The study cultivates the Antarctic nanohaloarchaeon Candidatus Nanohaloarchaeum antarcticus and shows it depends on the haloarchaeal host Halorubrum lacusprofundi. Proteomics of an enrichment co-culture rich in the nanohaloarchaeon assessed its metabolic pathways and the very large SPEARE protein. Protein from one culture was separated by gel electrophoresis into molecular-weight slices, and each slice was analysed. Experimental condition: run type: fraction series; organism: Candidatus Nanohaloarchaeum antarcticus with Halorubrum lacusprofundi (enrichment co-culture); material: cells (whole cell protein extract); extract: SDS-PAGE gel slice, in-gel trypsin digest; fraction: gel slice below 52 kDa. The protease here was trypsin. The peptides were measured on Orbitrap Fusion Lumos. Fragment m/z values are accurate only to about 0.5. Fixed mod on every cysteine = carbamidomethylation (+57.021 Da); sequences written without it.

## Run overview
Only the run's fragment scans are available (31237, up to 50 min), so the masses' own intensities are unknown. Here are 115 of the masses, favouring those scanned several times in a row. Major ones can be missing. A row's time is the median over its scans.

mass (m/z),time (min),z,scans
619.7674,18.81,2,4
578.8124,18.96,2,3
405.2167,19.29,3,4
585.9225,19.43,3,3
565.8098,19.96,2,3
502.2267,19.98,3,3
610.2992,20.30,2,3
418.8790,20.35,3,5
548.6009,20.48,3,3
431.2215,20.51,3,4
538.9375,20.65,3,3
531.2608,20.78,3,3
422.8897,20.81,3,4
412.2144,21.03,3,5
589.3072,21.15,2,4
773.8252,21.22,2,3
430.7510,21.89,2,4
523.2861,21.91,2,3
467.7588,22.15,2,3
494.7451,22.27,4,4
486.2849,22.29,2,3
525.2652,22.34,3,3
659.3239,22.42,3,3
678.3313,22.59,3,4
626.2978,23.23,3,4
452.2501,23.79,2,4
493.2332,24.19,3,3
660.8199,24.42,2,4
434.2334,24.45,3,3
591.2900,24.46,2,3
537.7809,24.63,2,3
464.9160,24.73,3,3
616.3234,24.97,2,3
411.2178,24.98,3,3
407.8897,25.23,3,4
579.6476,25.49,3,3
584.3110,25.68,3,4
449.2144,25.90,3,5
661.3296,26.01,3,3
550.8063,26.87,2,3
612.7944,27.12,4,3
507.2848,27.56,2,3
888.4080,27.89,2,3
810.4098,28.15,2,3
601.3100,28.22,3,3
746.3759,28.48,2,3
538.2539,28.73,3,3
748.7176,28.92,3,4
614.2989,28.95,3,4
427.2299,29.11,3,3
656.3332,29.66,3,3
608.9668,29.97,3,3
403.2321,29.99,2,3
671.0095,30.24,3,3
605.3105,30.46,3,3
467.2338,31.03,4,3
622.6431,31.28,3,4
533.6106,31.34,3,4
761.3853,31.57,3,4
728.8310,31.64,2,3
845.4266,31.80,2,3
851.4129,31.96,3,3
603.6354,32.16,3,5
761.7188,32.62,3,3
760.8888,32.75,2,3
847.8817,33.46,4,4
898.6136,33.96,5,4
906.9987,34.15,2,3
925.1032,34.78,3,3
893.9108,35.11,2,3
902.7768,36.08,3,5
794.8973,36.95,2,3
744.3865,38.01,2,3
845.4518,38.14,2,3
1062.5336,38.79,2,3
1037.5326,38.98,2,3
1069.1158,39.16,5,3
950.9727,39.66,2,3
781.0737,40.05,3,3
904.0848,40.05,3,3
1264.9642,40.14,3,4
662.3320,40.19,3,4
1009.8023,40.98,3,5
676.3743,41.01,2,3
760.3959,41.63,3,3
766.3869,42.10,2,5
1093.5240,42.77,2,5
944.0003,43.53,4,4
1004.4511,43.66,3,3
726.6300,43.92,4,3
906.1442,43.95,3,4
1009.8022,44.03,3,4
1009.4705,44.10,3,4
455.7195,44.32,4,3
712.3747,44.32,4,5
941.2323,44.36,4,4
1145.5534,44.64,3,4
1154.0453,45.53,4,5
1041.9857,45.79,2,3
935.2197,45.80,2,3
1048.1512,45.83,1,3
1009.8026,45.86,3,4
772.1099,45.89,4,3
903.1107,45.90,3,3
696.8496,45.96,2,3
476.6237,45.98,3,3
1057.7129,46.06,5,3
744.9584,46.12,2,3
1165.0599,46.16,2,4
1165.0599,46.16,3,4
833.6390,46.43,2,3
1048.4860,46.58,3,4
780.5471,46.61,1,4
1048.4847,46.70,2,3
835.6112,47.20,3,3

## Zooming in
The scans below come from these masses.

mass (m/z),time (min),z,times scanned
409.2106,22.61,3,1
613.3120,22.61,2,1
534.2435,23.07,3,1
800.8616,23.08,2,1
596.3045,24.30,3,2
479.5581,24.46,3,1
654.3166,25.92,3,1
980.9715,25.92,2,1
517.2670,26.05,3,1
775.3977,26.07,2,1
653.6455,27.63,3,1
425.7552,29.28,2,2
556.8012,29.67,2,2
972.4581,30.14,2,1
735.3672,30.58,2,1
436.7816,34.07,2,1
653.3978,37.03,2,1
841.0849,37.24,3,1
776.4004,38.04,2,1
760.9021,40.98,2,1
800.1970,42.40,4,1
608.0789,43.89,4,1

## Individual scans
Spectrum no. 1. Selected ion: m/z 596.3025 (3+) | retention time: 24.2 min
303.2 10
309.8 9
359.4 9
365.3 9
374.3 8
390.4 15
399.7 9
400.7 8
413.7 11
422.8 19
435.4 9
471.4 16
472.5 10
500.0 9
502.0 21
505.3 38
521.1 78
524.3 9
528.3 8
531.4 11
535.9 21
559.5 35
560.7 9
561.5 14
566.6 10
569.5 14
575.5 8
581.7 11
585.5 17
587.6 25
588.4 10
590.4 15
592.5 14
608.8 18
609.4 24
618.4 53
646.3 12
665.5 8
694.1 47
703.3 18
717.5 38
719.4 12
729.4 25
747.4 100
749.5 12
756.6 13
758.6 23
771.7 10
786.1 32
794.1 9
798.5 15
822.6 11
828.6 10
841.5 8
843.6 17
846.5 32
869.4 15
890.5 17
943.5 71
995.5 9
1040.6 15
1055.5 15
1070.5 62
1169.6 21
Match: TDSDRATPPEVLDSKR [very strong]
Interpreted peaks: y2 at 303.2, y6++ at 359.4, b7++ at 374.3, y3 at 390.4, b8++ at 422.8, b9++ at 471.4, y4 at 505.3, y9++ at 521.1, b10++ at 535.9, b5 at 575.5, b11++ at 585.5, precursor-H2O+++ at 590.4, y5 at 618.4, b6 at 646.3, y6 at 717.5, a7 at 719.4, b7-H2O at 729.4, b7 at 747.4, y14++ at 786.1, y15++ at 843.6, y7 at 846.5, y8 at 943.5, y9 at 1040.6, b10 at 1070.5, b11 at 1169.6

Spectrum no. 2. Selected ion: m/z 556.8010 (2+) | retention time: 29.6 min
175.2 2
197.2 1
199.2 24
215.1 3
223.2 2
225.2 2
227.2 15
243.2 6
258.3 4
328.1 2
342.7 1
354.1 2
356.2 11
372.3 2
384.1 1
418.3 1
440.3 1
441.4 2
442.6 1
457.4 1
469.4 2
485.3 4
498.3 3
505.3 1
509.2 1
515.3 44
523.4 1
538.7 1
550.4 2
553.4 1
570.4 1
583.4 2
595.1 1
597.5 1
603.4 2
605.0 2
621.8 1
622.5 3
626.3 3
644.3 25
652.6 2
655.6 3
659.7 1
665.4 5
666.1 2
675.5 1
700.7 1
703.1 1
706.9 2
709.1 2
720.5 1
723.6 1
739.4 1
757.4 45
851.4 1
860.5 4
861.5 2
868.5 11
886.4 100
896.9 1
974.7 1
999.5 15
Match: LLELEPNER [very strong]
Interpreted peaks: a2 at 199.2, b2 at 227.2, y4++ at 258.3, b3 at 356.2, y4-NH3 at 498.3, y4 at 515.3, y5-H2O at 626.3, y5 at 644.3, y6 at 757.4, y7-H2O at 868.5, y7 at 886.4, y8 at 999.5

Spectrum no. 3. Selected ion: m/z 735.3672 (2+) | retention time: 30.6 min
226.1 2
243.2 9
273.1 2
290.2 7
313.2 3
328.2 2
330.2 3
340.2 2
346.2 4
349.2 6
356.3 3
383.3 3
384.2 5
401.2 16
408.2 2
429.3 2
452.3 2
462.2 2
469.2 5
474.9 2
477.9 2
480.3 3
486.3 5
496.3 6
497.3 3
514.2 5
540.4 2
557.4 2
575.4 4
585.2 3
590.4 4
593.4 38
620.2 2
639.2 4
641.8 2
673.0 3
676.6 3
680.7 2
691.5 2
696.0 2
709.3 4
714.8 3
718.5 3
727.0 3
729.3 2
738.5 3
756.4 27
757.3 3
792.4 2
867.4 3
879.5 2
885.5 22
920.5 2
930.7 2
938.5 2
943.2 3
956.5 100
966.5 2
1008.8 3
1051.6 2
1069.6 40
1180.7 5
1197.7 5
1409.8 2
Match: ASNQIAEYPFTTK [very strong]
Interpreted peaks: b3 at 273.1, y3 at 349.2, b4-H2O at 383.3, b4-NH3 at 384.2, b4 at 401.2, a5 at 486.3, b5 at 514.2, y5-H2O at 575.4, b6 at 585.2, y5 at 593.4, y6-H2O at 738.5, y6 at 756.4, y6 isotope at 757.3, y7-H2O at 867.4, y7 at 885.5, y8-H2O at 938.5, y8 at 956.5, y9-H2O at 1051.6, y9 at 1069.6, y10 at 1197.7

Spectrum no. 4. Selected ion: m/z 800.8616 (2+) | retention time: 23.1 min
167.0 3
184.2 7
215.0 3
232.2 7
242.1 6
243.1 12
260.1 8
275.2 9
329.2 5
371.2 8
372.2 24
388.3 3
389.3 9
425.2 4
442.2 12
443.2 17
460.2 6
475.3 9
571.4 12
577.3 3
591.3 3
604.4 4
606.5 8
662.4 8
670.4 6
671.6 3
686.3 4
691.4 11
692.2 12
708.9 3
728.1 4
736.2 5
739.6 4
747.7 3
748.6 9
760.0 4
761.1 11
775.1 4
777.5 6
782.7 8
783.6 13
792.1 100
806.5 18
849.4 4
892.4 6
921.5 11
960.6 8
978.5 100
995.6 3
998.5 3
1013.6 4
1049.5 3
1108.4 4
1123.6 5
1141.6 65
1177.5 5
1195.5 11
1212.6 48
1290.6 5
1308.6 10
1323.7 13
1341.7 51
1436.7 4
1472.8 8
Match: QMEAYGDDSESIKK [very strong]
Interpreted peaks: a2 at 232.2, b2-H2O at 242.1, b2-NH3 at 243.1, b2 at 260.1, y2 at 275.2, b3-H2O at 371.2, b3-NH3 at 372.2, y3 at 388.3, b3 at 389.3, b4-H2O at 442.2, b4-NH3 at 443.2, b4 at 460.2, y4 at 475.3, y10++ at 571.4, y5 at 604.4, y6 at 691.4, b7-H2O at 777.5, precursor-H2O++ at 792.1, y7 at 806.5, b8-H2O at 892.4, y8 at 921.5, y9-H2O at 960.6, y9 at 978.5, b10-H2O at 1108.4, y10-H2O at 1123.6, y10 at 1141.6, b11-H2O or y11-NH3 at 1195.5, y11 at 1212.6, b12-H2O at 1308.6, y12-H2O at 1323.7, y12 at 1341.7, b13-H2O at 1436.7, y13 at 1472.8

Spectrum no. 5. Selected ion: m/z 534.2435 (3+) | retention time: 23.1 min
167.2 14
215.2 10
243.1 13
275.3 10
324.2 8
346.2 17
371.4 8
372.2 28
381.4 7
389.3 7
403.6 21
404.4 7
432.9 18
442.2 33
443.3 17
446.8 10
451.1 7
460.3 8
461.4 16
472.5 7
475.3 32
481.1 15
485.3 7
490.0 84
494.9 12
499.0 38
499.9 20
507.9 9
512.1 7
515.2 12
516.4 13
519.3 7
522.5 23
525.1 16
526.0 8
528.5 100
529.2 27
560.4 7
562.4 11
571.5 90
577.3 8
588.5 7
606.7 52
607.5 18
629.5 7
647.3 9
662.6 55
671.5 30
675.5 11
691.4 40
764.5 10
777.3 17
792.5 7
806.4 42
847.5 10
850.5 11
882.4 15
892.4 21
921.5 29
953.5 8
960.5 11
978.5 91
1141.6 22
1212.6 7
The same neutral mass as scan 4, in a different charge state and at about the same time. The peaks in common include scan 4's y4, y6, y7, y8, y9, y10, y10++ and y11.
Match: QMEAYGDDSESIKK [very strong]
Interpreted peaks: b2-NH3 at 243.1, y2 at 275.3, y6++ at 346.2, b3-NH3 at 372.2, y10+++ at 381.4, y7++ at 403.6, b8-H2O++ at 446.8, b4 at 460.3, y8++ at 461.4, y4 at 475.3, y9++ at 490.0, b9++ at 499.0, precursor-H2O+++ at 528.5, y10-H2O++ at 562.4, y10++ at 571.5, y11++ at 606.7, y12++ at 671.5, y6 at 691.4, b7-H2O at 777.3, y7 at 806.4, y8 at 921.5, y9-H2O at 960.5, y9 at 978.5, y10 at 1141.6, y11 at 1212.6

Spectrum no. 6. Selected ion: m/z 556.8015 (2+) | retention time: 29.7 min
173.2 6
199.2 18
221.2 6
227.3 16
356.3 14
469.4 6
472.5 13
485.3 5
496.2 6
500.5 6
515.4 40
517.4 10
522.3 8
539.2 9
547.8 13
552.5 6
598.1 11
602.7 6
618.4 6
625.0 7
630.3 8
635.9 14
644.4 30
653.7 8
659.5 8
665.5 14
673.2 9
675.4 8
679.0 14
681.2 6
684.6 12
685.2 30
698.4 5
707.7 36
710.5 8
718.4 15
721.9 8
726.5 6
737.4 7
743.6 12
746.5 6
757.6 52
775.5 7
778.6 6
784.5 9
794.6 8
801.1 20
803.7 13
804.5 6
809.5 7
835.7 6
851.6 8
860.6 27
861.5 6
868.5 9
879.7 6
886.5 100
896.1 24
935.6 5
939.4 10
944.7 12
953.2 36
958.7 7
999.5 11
Same precursor as scan 2 and at about the same time. The peaks in common include scan 2's b2, b3, y4, y5, y6, y7 and y8.
Match: LLELEPNER [very strong]
Interpreted peaks: a2 at 199.2, b2 at 227.3, b3 at 356.3, b4 at 469.4, y8++ at 500.5, y4 at 515.4, precursor-H2O++ at 547.8, y5 at 644.4, y6 at 757.6, b7 at 809.5, y7-H2O at 868.5, y7 at 886.5, y8 at 999.5

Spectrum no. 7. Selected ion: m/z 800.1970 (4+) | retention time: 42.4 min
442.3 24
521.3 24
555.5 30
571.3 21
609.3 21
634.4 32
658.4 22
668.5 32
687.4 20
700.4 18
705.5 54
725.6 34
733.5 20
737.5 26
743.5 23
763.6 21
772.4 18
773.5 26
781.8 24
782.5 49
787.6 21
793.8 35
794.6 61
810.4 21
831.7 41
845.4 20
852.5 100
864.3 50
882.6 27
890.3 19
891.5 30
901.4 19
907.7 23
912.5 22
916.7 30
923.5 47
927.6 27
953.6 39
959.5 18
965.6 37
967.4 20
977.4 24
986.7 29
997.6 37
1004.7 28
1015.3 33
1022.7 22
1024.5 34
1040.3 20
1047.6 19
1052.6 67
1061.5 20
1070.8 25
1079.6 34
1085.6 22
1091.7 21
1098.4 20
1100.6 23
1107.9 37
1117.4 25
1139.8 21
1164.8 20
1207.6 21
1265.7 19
Match: ALTVDNHIKAGDTILVLGTGGVSIFALQFAR [strong]
Interpreted peaks: y4 at 521.3, y5 at 634.4, y6-H2O at 687.4, y6 at 705.5, b14++ at 725.6, b16++ at 831.7, y7 at 852.5, b18-H2O++ at 907.7, b18++ at 916.7, y8 at 965.6, b19++ at 967.4, b20-H2O++ at 986.7, b21-H2O++ at 1015.3, b21++ at 1024.5, y9 at 1052.6, b23++ at 1117.4, b24-H2O++ at 1164.8, y12 at 1265.7

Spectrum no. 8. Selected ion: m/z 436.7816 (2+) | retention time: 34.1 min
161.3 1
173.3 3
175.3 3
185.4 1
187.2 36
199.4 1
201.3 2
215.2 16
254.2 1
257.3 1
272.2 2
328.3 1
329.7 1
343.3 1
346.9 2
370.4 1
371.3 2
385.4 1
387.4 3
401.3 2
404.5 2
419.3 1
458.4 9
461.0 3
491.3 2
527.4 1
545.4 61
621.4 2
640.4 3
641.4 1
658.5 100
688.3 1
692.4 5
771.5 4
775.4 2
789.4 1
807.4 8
Match: TLISALVR [very strong]
Interpreted peaks: y1 at 175.3, a2 at 187.2, b2 at 215.2, y3 at 387.4, y4 at 458.4, y5 at 545.4, y6-H2O at 640.4, y6-H2O isotope at 641.4, y6 at 658.5, y7 at 771.5

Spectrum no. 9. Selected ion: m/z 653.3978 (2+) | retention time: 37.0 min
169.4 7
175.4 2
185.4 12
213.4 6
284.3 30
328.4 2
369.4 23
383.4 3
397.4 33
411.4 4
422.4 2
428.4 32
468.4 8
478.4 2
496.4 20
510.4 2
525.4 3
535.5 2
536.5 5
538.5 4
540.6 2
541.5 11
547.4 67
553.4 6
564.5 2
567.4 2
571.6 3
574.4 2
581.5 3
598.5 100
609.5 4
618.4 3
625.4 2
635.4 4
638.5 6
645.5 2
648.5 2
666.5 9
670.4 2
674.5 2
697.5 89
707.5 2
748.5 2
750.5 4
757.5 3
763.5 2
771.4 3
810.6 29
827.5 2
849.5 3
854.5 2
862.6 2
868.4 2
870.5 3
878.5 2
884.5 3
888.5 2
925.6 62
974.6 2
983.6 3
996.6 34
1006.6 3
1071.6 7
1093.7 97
Match: LVPADIVGLPVGR [very strong]
Interpreted peaks: a2 at 185.4, y4-NH3 at 411.4, y4 at 428.4, a5 at 468.4, b5-H2O at 478.4, b5 at 496.4, y5 at 541.5, y11++ at 547.4, y6 at 598.5, b6 at 609.5, y7 at 697.5, y8 at 810.6, y9 at 925.6, y10 at 996.6, y11 at 1093.7

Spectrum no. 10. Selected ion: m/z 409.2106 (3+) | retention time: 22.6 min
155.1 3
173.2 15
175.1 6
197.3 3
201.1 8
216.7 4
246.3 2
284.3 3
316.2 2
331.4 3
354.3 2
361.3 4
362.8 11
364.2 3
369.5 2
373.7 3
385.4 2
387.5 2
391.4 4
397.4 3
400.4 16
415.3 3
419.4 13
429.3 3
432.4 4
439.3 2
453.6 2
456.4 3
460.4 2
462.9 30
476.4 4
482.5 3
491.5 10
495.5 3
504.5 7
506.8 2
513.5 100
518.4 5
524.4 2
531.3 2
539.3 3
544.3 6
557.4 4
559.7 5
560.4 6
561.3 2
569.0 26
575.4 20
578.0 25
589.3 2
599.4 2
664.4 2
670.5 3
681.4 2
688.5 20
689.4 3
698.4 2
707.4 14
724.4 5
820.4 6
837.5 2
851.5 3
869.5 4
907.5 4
Match: AETSLYETRR [very strong]
Interpreted peaks: a2 at 173.2, y1 at 175.1, b2 at 201.1, b3-H2O at 284.3, y2 at 331.4, y5++ at 362.8, y3-NH3 at 415.3, y6++ at 419.4, y3 at 432.4, y7++ at 462.9, y8++ at 513.5, y9-H2O++ at 569.0, y9++ at 578.0, y5-NH3 at 707.4, y5 at 724.4, y6 at 837.5

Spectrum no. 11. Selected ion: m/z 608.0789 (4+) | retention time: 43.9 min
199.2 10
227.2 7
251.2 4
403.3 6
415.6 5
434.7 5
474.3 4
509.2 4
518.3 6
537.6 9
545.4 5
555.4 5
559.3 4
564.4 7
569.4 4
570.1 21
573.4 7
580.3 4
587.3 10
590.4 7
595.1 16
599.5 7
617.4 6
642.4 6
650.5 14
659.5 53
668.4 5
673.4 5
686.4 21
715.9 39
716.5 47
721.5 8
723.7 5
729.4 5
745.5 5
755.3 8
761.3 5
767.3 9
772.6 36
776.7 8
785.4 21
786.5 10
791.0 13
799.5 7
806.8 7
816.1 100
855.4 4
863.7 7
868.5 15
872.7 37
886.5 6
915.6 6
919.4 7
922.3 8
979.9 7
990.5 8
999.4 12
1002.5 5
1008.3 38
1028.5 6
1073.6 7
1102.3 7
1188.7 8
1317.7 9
Match: ILGMGDVLSLIEDAEQKVDQKK [very strong]
Interpreted peaks: a2 at 199.2, b2 at 227.2, y3 at 403.3, y4 at 518.3, y9++ at 537.6, a6 at 559.3, b6-H2O at 569.4, b6 at 587.3, y10++ at 595.1, y5-H2O at 599.5, y5 at 617.4, y11-H2O++ at 650.5, y11++ at 659.5, b7-H2O at 668.4, b7 at 686.4, y12++ at 715.9, y6 at 745.5, y13++ at 772.6, b8 at 799.5, y14++ at 816.1, b9-H2O at 868.5, y15++ at 872.7, b9 at 886.5, y16++ at 922.3, y8 at 1002.5, y18++ at 1008.3, y20++ at 1102.3, y10 at 1188.7, y11 at 1317.7

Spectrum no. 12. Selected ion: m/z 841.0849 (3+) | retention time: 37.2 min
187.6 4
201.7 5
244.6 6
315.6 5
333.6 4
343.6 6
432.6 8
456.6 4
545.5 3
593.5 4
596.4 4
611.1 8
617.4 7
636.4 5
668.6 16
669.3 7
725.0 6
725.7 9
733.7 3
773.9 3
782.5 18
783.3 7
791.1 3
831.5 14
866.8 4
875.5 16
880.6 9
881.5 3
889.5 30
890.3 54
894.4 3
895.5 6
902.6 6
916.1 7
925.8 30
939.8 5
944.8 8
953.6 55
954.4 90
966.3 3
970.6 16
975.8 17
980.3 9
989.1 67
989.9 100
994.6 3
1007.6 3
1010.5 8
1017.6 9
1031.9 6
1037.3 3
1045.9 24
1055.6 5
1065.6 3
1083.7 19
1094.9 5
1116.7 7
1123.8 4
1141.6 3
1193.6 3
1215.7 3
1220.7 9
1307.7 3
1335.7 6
Match: RAVETGGIGEIHDLDDVAGAIVGGEA [strong]
Interpreted peaks: y5 at 432.6, y6 at 545.5, b6-H2O at 596.4, b12++ at 611.1, b13++ at 668.6, b14++ at 725.0, b15++ at 782.5, b17-H2O++ at 880.6, b17++ at 889.5, b19++ at 953.6, y20++ at 954.4, b10 at 970.6, b20-H2O++ at 980.3, b20++ at 989.1, b21++ at 1045.9, b11-H2O at 1065.6, b11 at 1083.7, b23++ at 1123.8, b12 at 1220.7, b13 at 1335.7

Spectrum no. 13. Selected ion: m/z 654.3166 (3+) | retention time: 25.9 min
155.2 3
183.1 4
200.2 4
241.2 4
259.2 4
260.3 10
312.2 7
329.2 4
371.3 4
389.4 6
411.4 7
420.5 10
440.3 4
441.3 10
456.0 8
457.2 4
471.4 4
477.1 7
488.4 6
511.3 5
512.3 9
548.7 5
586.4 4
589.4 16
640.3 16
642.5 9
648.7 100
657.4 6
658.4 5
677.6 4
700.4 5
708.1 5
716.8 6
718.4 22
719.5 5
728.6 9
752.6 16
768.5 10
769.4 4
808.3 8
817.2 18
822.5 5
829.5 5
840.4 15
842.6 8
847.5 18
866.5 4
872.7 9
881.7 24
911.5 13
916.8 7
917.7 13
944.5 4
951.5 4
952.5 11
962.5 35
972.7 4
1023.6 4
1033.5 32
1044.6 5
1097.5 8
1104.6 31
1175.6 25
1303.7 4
Match: QAEEAEKAAADEETVELK [very strong]
Interpreted peaks: b2-NH3 at 183.1, b2 at 200.2, y2 at 260.3, b3-NH3 at 312.2, b3 at 329.2, y3-H2O at 371.3, y3 at 389.4, b4-H2O at 440.3, y4-NH3 at 471.4, y4 at 488.4, b5-H2O at 511.3, b5-NH3 at 512.3, y5 at 589.4, b6-H2O at 640.3, precursor-H2O+++ at 648.7, y6-H2O at 700.4, y6 at 718.4, y6 isotope at 719.5, b14-H2O++ at 728.6, y14++ at 752.6, b7-H2O at 768.5, y15++ at 817.2, b8-NH3 at 840.4, b16-H2O++ at 842.6, y7 at 847.5, y16-H2O++ at 872.7, y16++ at 881.7, y8-H2O at 944.5, y8 at 962.5, y9 at 1033.5, b11-NH3 at 1097.5, y10 at 1104.6, y11 at 1175.6, y12 at 1303.7

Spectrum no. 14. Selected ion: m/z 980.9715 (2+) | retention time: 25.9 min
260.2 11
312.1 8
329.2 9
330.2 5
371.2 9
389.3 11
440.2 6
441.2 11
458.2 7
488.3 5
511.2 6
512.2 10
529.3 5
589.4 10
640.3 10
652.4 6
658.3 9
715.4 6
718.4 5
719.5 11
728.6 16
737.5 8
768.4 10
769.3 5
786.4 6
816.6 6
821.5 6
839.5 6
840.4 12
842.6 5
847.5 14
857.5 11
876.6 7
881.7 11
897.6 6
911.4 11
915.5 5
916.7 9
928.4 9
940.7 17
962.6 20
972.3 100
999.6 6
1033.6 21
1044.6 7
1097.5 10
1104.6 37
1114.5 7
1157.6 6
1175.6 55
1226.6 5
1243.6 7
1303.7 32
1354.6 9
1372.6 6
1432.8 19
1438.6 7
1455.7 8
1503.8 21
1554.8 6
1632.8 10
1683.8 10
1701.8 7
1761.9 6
The same neutral mass as scan 13, in a different charge state and at about the same time. The peaks in common include scan 13's y6, y7, y8, y9, y10, y11, y12 and y16++.
Match: QAEEAEKAAADEETVELK [very strong]
Interpreted peaks: y2 at 260.2, b3-NH3 at 312.1, b3 at 329.2, y3-H2O at 371.2, y3 at 389.3, b4-H2O at 440.2, b4-NH3 at 441.2, b4 at 458.2, y4 at 488.3, b5-H2O at 511.2, b5-NH3 at 512.2, b5 at 529.3, y5 at 589.4, b6-H2O at 640.3, y12++ at 652.4, b6 at 658.3, y6 at 718.4, b14++ at 737.5, b7-H2O at 768.4, b7 at 786.4, b8-H2O at 839.5, b8-NH3 at 840.4, y7 at 847.5, b8 at 857.5, y16++ at 881.7, b9-NH3 at 911.4, b9 at 928.4, y8 at 962.6, precursor-H2O++ at 972.3, b10 at 999.6, y9 at 1033.6, b11-NH3 at 1097.5, y10 at 1104.6, b11 at 1114.5, y11-H2O at 1157.6, y11 at 1175.6, b12-NH3 at 1226.6, b12 at 1243.6, y12 at 1303.7, b13-H2O at 1354.6, b13 at 1372.6, y13 at 1432.8, b14-H2O at 1455.7, y14 at 1503.8, b15-H2O at 1554.8, y15 at 1632.8, b16-H2O at 1683.8, b16 at 1701.8, y16 at 1761.9

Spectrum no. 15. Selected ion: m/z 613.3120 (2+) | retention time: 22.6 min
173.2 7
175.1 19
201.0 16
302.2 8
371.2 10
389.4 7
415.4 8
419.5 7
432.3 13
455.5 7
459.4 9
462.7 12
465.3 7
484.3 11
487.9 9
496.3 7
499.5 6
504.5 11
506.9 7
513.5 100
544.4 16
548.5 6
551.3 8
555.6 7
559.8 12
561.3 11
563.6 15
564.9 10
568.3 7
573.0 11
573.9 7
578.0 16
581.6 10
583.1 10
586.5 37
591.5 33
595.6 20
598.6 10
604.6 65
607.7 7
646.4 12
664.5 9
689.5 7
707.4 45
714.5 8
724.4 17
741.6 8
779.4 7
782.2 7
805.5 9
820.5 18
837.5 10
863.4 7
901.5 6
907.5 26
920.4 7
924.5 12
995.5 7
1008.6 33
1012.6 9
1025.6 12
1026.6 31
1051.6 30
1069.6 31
Same neutral mass as scan 10, in a different charge state and at about the same time. Shared peaks include that scan's b2, y1, y3, y5, y6, y7++, y8++ and y9++.
Match: AETSLYETRR [very strong]
Interpreted peaks: a2 at 173.2, y1 at 175.1, b2 at 201.0, b3 at 302.2, b4-H2O at 371.2, y3-NH3 at 415.4, y3 at 432.3, y7++ at 462.7, b5-H2O at 484.3, y8++ at 513.5, y4 at 561.3, y9++ at 578.0, precursor-H2O++ at 604.6, y5-NH3 at 707.4, y5 at 724.4, y6-NH3 at 820.5, y6 at 837.5, y7-NH3 at 907.5, y7 at 924.5, y8 at 1025.6, b9 at 1051.6

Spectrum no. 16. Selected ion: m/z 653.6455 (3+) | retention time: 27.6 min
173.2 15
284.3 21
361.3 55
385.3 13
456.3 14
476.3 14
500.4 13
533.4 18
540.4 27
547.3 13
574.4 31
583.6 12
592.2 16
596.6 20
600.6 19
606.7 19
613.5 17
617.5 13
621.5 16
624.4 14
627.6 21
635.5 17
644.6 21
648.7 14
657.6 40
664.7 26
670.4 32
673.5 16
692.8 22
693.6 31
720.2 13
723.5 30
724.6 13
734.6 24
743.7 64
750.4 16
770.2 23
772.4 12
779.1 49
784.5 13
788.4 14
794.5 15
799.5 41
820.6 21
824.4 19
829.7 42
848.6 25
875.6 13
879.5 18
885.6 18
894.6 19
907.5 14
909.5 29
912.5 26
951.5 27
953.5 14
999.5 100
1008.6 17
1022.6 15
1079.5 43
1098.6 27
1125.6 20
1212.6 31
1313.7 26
Match: ATETATATNVSIEHGDWR [very strong]
Interpreted peaks: b2 at 173.2, y2 at 361.3, b4-H2O at 385.3, y3 at 476.3, y8++ at 500.4, y4 at 533.4, y16+++ at 596.6, y10++ at 606.7, y11++ at 657.6, y5 at 670.4, y12++ at 692.8, y13++ at 743.7, y14++ at 779.1, y6 at 799.5, y15-H2O++ at 820.6, y15++ at 829.7, y7 at 912.5, y8 at 999.5, y9 at 1098.6, y10 at 1212.6, y11 at 1313.7

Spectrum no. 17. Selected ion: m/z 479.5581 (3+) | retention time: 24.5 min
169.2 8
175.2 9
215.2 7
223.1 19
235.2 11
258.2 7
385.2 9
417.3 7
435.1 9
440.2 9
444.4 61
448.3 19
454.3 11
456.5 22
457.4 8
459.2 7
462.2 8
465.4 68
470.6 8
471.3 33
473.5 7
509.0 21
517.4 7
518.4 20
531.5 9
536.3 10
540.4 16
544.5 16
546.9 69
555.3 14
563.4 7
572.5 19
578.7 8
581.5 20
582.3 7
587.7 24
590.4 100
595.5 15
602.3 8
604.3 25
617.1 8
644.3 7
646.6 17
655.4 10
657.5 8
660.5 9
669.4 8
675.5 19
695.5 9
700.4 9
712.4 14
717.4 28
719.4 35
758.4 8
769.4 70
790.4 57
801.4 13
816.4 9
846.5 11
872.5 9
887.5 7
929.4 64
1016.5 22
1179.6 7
Match: SGLSYCGGHTIER [very strong]
Interpreted peaks: y1 at 175.2, b3 at 258.2, y7++ at 385.2, y3 at 417.3, y8++ at 465.4, precursor-H2O+++ at 473.5, y4 at 518.4, y9++ at 546.9, y10++ at 590.4, y5 at 655.4, y12++ at 675.5, y6 at 712.4, y7 at 769.4, y8 at 929.4, y10 at 1179.6

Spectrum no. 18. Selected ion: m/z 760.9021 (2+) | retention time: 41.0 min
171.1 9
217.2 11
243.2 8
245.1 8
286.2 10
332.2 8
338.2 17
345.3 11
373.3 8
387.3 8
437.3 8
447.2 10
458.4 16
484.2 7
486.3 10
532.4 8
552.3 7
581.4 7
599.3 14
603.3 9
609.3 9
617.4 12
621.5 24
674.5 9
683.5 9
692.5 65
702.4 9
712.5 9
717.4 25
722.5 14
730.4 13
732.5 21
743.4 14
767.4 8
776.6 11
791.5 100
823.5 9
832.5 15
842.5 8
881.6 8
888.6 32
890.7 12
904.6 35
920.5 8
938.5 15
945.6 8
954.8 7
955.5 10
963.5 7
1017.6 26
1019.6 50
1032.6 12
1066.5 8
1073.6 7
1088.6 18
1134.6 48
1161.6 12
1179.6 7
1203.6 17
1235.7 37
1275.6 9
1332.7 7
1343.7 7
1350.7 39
Match: GLDTDDIVAYLGIR [very strong]
Interpreted peaks: b2 at 171.1, b3 at 286.2, y3 at 345.3, b4 at 387.3, y4 at 458.4, b5-H2O at 484.2, b6-H2O at 599.3, y5-H2O at 603.3, b6 at 617.4, y5 at 621.5, y6-H2O at 674.5, y6 at 692.5, a7 at 702.4, b7-H2O at 712.5, b7 at 730.4, y13++ at 732.5, y7 at 791.5, y8 at 904.6, y9 at 1019.6, y10 at 1134.6, y11 at 1235.7, y12-H2O at 1332.7, y12 at 1350.7

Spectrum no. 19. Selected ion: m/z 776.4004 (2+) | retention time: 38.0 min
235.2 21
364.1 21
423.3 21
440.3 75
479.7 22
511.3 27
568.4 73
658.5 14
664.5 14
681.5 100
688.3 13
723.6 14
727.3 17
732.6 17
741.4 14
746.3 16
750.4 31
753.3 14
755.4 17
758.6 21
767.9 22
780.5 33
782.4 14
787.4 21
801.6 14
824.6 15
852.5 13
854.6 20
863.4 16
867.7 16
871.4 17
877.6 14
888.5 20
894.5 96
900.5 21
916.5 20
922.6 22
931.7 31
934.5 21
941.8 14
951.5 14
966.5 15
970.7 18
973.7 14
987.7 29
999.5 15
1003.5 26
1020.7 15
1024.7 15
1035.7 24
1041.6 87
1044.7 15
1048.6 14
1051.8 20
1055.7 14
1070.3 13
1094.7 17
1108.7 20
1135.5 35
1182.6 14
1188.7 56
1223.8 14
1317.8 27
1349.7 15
Match: YAEFFNVLGAPPAR [very strong]
Interpreted peaks: b2 at 235.2, b3 at 364.1, y4-NH3 at 423.3, y4 at 440.3, b4 or y5 at 511.3, y6 at 568.4, b5 at 658.5, y7-NH3 at 664.5, y7 at 681.5, b6-NH3 at 755.4, y8 at 780.5, b7 at 871.4, y9 at 894.5, b8-H2O at 966.5, y10 at 1041.6, y11 at 1188.7, y12 at 1317.8, a13 at 1349.7

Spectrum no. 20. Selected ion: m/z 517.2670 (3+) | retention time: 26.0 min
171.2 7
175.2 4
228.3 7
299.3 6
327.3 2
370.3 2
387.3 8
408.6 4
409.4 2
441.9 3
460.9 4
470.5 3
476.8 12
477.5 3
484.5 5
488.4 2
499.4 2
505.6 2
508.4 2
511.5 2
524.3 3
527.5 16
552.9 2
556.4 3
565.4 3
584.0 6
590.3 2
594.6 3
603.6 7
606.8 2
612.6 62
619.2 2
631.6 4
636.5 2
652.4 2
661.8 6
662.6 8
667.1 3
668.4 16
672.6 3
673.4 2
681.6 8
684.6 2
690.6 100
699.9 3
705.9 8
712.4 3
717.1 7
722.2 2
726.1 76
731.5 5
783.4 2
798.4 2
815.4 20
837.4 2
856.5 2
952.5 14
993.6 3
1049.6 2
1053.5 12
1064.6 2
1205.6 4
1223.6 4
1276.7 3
Match: VAGVGLTHFGSHPDR [very strong]
Interpreted peaks: b2 at 171.2, y1 at 175.2, b3 at 228.3, b4 at 327.3, y3 at 387.3, b10++ at 470.5, y8++ at 476.8, y4 at 524.3, y9++ at 527.5, y10++ at 584.0, y11++ at 612.6, y12++ at 661.8, y6 at 668.4, y13-H2O++ at 681.6, y13++ at 690.6, y14++ at 726.1, y7 at 815.4, y8 at 952.5, y9 at 1053.5, y11-H2O at 1205.6, y11 at 1223.6

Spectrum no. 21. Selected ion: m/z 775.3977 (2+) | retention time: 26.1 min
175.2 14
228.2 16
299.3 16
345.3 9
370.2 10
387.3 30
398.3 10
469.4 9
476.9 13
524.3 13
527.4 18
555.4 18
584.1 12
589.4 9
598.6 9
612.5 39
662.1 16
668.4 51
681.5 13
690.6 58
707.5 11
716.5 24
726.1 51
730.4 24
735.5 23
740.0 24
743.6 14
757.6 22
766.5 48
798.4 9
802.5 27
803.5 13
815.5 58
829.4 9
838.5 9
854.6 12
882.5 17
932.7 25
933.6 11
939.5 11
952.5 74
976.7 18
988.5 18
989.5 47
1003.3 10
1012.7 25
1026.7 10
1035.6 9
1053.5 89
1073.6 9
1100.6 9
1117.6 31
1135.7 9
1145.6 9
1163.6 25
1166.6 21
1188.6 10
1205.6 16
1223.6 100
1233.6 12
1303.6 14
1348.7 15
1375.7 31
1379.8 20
The same neutral mass as scan 20, in a different charge state and at about the same time. Recurring here: scan 20's y9, y9++, y10++, y11, y11++, y12++, y13++ and y14++.
Match: VAGVGLTHFGSHPDR [very strong]
Interpreted peaks: y1 at 175.2, b3 at 228.2, a4 at 299.3, y3-NH3 at 370.2, y3 at 387.3, a6 at 469.4, y8++ at 476.9, y4 at 524.3, y9++ at 527.4, y10++ at 584.1, b7 at 598.6, y11++ at 612.5, y12++ at 662.1, y6 at 668.4, y13++ at 690.6, a8 at 707.5, y14++ at 726.1, b8 at 735.5, precursor-H2O++ at 766.5, y7-NH3 at 798.4, y7 at 815.5, a9 at 854.6, b9 at 882.5, b10 at 939.5, y8 at 952.5, b11 at 1026.7, y9 at 1053.5, a12 at 1135.7, b12-H2O at 1145.6, b12 at 1163.6, y10 at 1166.6, y11-H2O at 1205.6, y11 at 1223.6, b14 at 1375.7, y13 at 1379.8

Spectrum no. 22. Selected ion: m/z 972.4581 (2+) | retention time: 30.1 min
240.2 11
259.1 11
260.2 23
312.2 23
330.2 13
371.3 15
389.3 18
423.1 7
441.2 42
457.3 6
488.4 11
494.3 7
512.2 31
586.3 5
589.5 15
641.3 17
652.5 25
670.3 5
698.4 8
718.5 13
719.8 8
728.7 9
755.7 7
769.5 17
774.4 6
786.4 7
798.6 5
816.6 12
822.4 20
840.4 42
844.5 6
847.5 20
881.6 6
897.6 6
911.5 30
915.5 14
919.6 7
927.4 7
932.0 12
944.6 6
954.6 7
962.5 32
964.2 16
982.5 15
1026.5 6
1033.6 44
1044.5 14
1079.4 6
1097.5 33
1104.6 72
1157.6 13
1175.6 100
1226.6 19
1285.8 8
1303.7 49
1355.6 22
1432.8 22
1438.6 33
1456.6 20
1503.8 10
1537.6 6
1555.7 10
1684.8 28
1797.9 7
Against scan 13, this peptide measures about 17.03 Da lighter. Recurring here: that scan's y6, y7, y8, y9, y10, y11, y12 and y16++. Moved by the same mass: scan 13's b3 to 312.2.
Match: [Gln->pyro-Glu]-QAEEAEKAAADEETVELK [very strong]
Interpreted peaks: y2 at 260.2, b3 at 312.2, y3-H2O at 371.3, y3 at 389.3, b4-H2O at 423.1, b4 at 441.2, y4 at 488.4, b5-H2O at 494.3, b5 at 512.2, y5 at 589.5, b6 at 641.3, y12++ at 652.5, y6 at 718.5, b7 at 769.5, b8-H2O at 822.4, b8 at 840.4, y7 at 847.5, y16++ at 881.6, b9 at 911.5, y8-H2O at 944.6, a10 at 954.6, y8 at 962.5, b10 at 982.5, y9 at 1033.6, b11-H2O at 1079.4, b11 at 1097.5, y10 at 1104.6, y11-H2O at 1157.6, y11 at 1175.6, b12 at 1226.6, y12-H2O at 1285.8, y12 at 1303.7, b13 at 1355.6, y13 at 1432.8, b14-H2O at 1438.6, b14 at 1456.6, y14 at 1503.8, b15-H2O at 1537.6, b15 at 1555.7, b16 at 1684.8, b17 at 1797.9

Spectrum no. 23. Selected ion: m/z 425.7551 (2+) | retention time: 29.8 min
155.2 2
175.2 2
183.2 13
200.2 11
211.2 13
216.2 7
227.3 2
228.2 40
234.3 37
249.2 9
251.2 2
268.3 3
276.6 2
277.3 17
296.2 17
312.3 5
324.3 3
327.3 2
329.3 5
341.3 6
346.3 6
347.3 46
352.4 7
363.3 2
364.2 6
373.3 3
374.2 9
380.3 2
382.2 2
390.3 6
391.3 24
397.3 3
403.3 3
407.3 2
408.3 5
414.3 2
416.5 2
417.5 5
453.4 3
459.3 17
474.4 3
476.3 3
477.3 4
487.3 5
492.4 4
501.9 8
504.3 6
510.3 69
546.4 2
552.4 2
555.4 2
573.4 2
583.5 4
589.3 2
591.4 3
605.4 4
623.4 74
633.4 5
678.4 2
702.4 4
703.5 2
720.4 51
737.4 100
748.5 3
Match: LNIYLSK [strong]
Interpreted peaks: a2 at 200.2, b2-NH3 at 211.2, b2 at 228.2, y2 at 234.3, b3-NH3 at 324.3, y3-H2O at 329.3, b3 at 341.3, y3 at 347.3, a4 at 476.3, b4-NH3 at 487.3, y4-H2O at 492.4, b4 at 504.3, y4 at 510.3, y5-H2O at 605.4, y5 at 623.4, y6-NH3 at 720.4, y6 at 737.4

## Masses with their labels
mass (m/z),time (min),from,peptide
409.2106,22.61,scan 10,AETSLYETRR
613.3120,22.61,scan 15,AETSLYETRR
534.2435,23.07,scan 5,QMEAYGDDSESIKK
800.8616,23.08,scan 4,QMEAYGDDSESIKK
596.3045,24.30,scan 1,TDSDRATPPEVLDSKR
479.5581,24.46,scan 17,SGLSYCGGHTIER
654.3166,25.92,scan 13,QAEEAEKAAADEETVELK
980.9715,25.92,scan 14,QAEEAEKAAADEETVELK
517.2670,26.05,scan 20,VAGVGLTHFGSHPDR
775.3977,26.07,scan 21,VAGVGLTHFGSHPDR
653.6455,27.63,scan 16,ATETATATNVSIEHGDWR
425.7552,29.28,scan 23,LNIYLSK
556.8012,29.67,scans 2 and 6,LLELEPNER
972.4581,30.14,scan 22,[Gln->pyro-Glu]-QAEEAEKAAADEETVELK
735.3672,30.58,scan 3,ASNQIAEYPFTTK
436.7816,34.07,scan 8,TLISALVR
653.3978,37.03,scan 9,LVPADIVGLPVGR
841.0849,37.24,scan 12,RAVETGGIGEIHDLDDVAGAIVGGEA
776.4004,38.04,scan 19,YAEFFNVLGAPPAR
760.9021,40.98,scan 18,GLDTDDIVAYLGIR
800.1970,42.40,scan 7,ALTVDNHIKAGDTILVLGTGGVSIFALQFAR
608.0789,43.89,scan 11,ILGMGDVLSLIEDAEQKVDQKK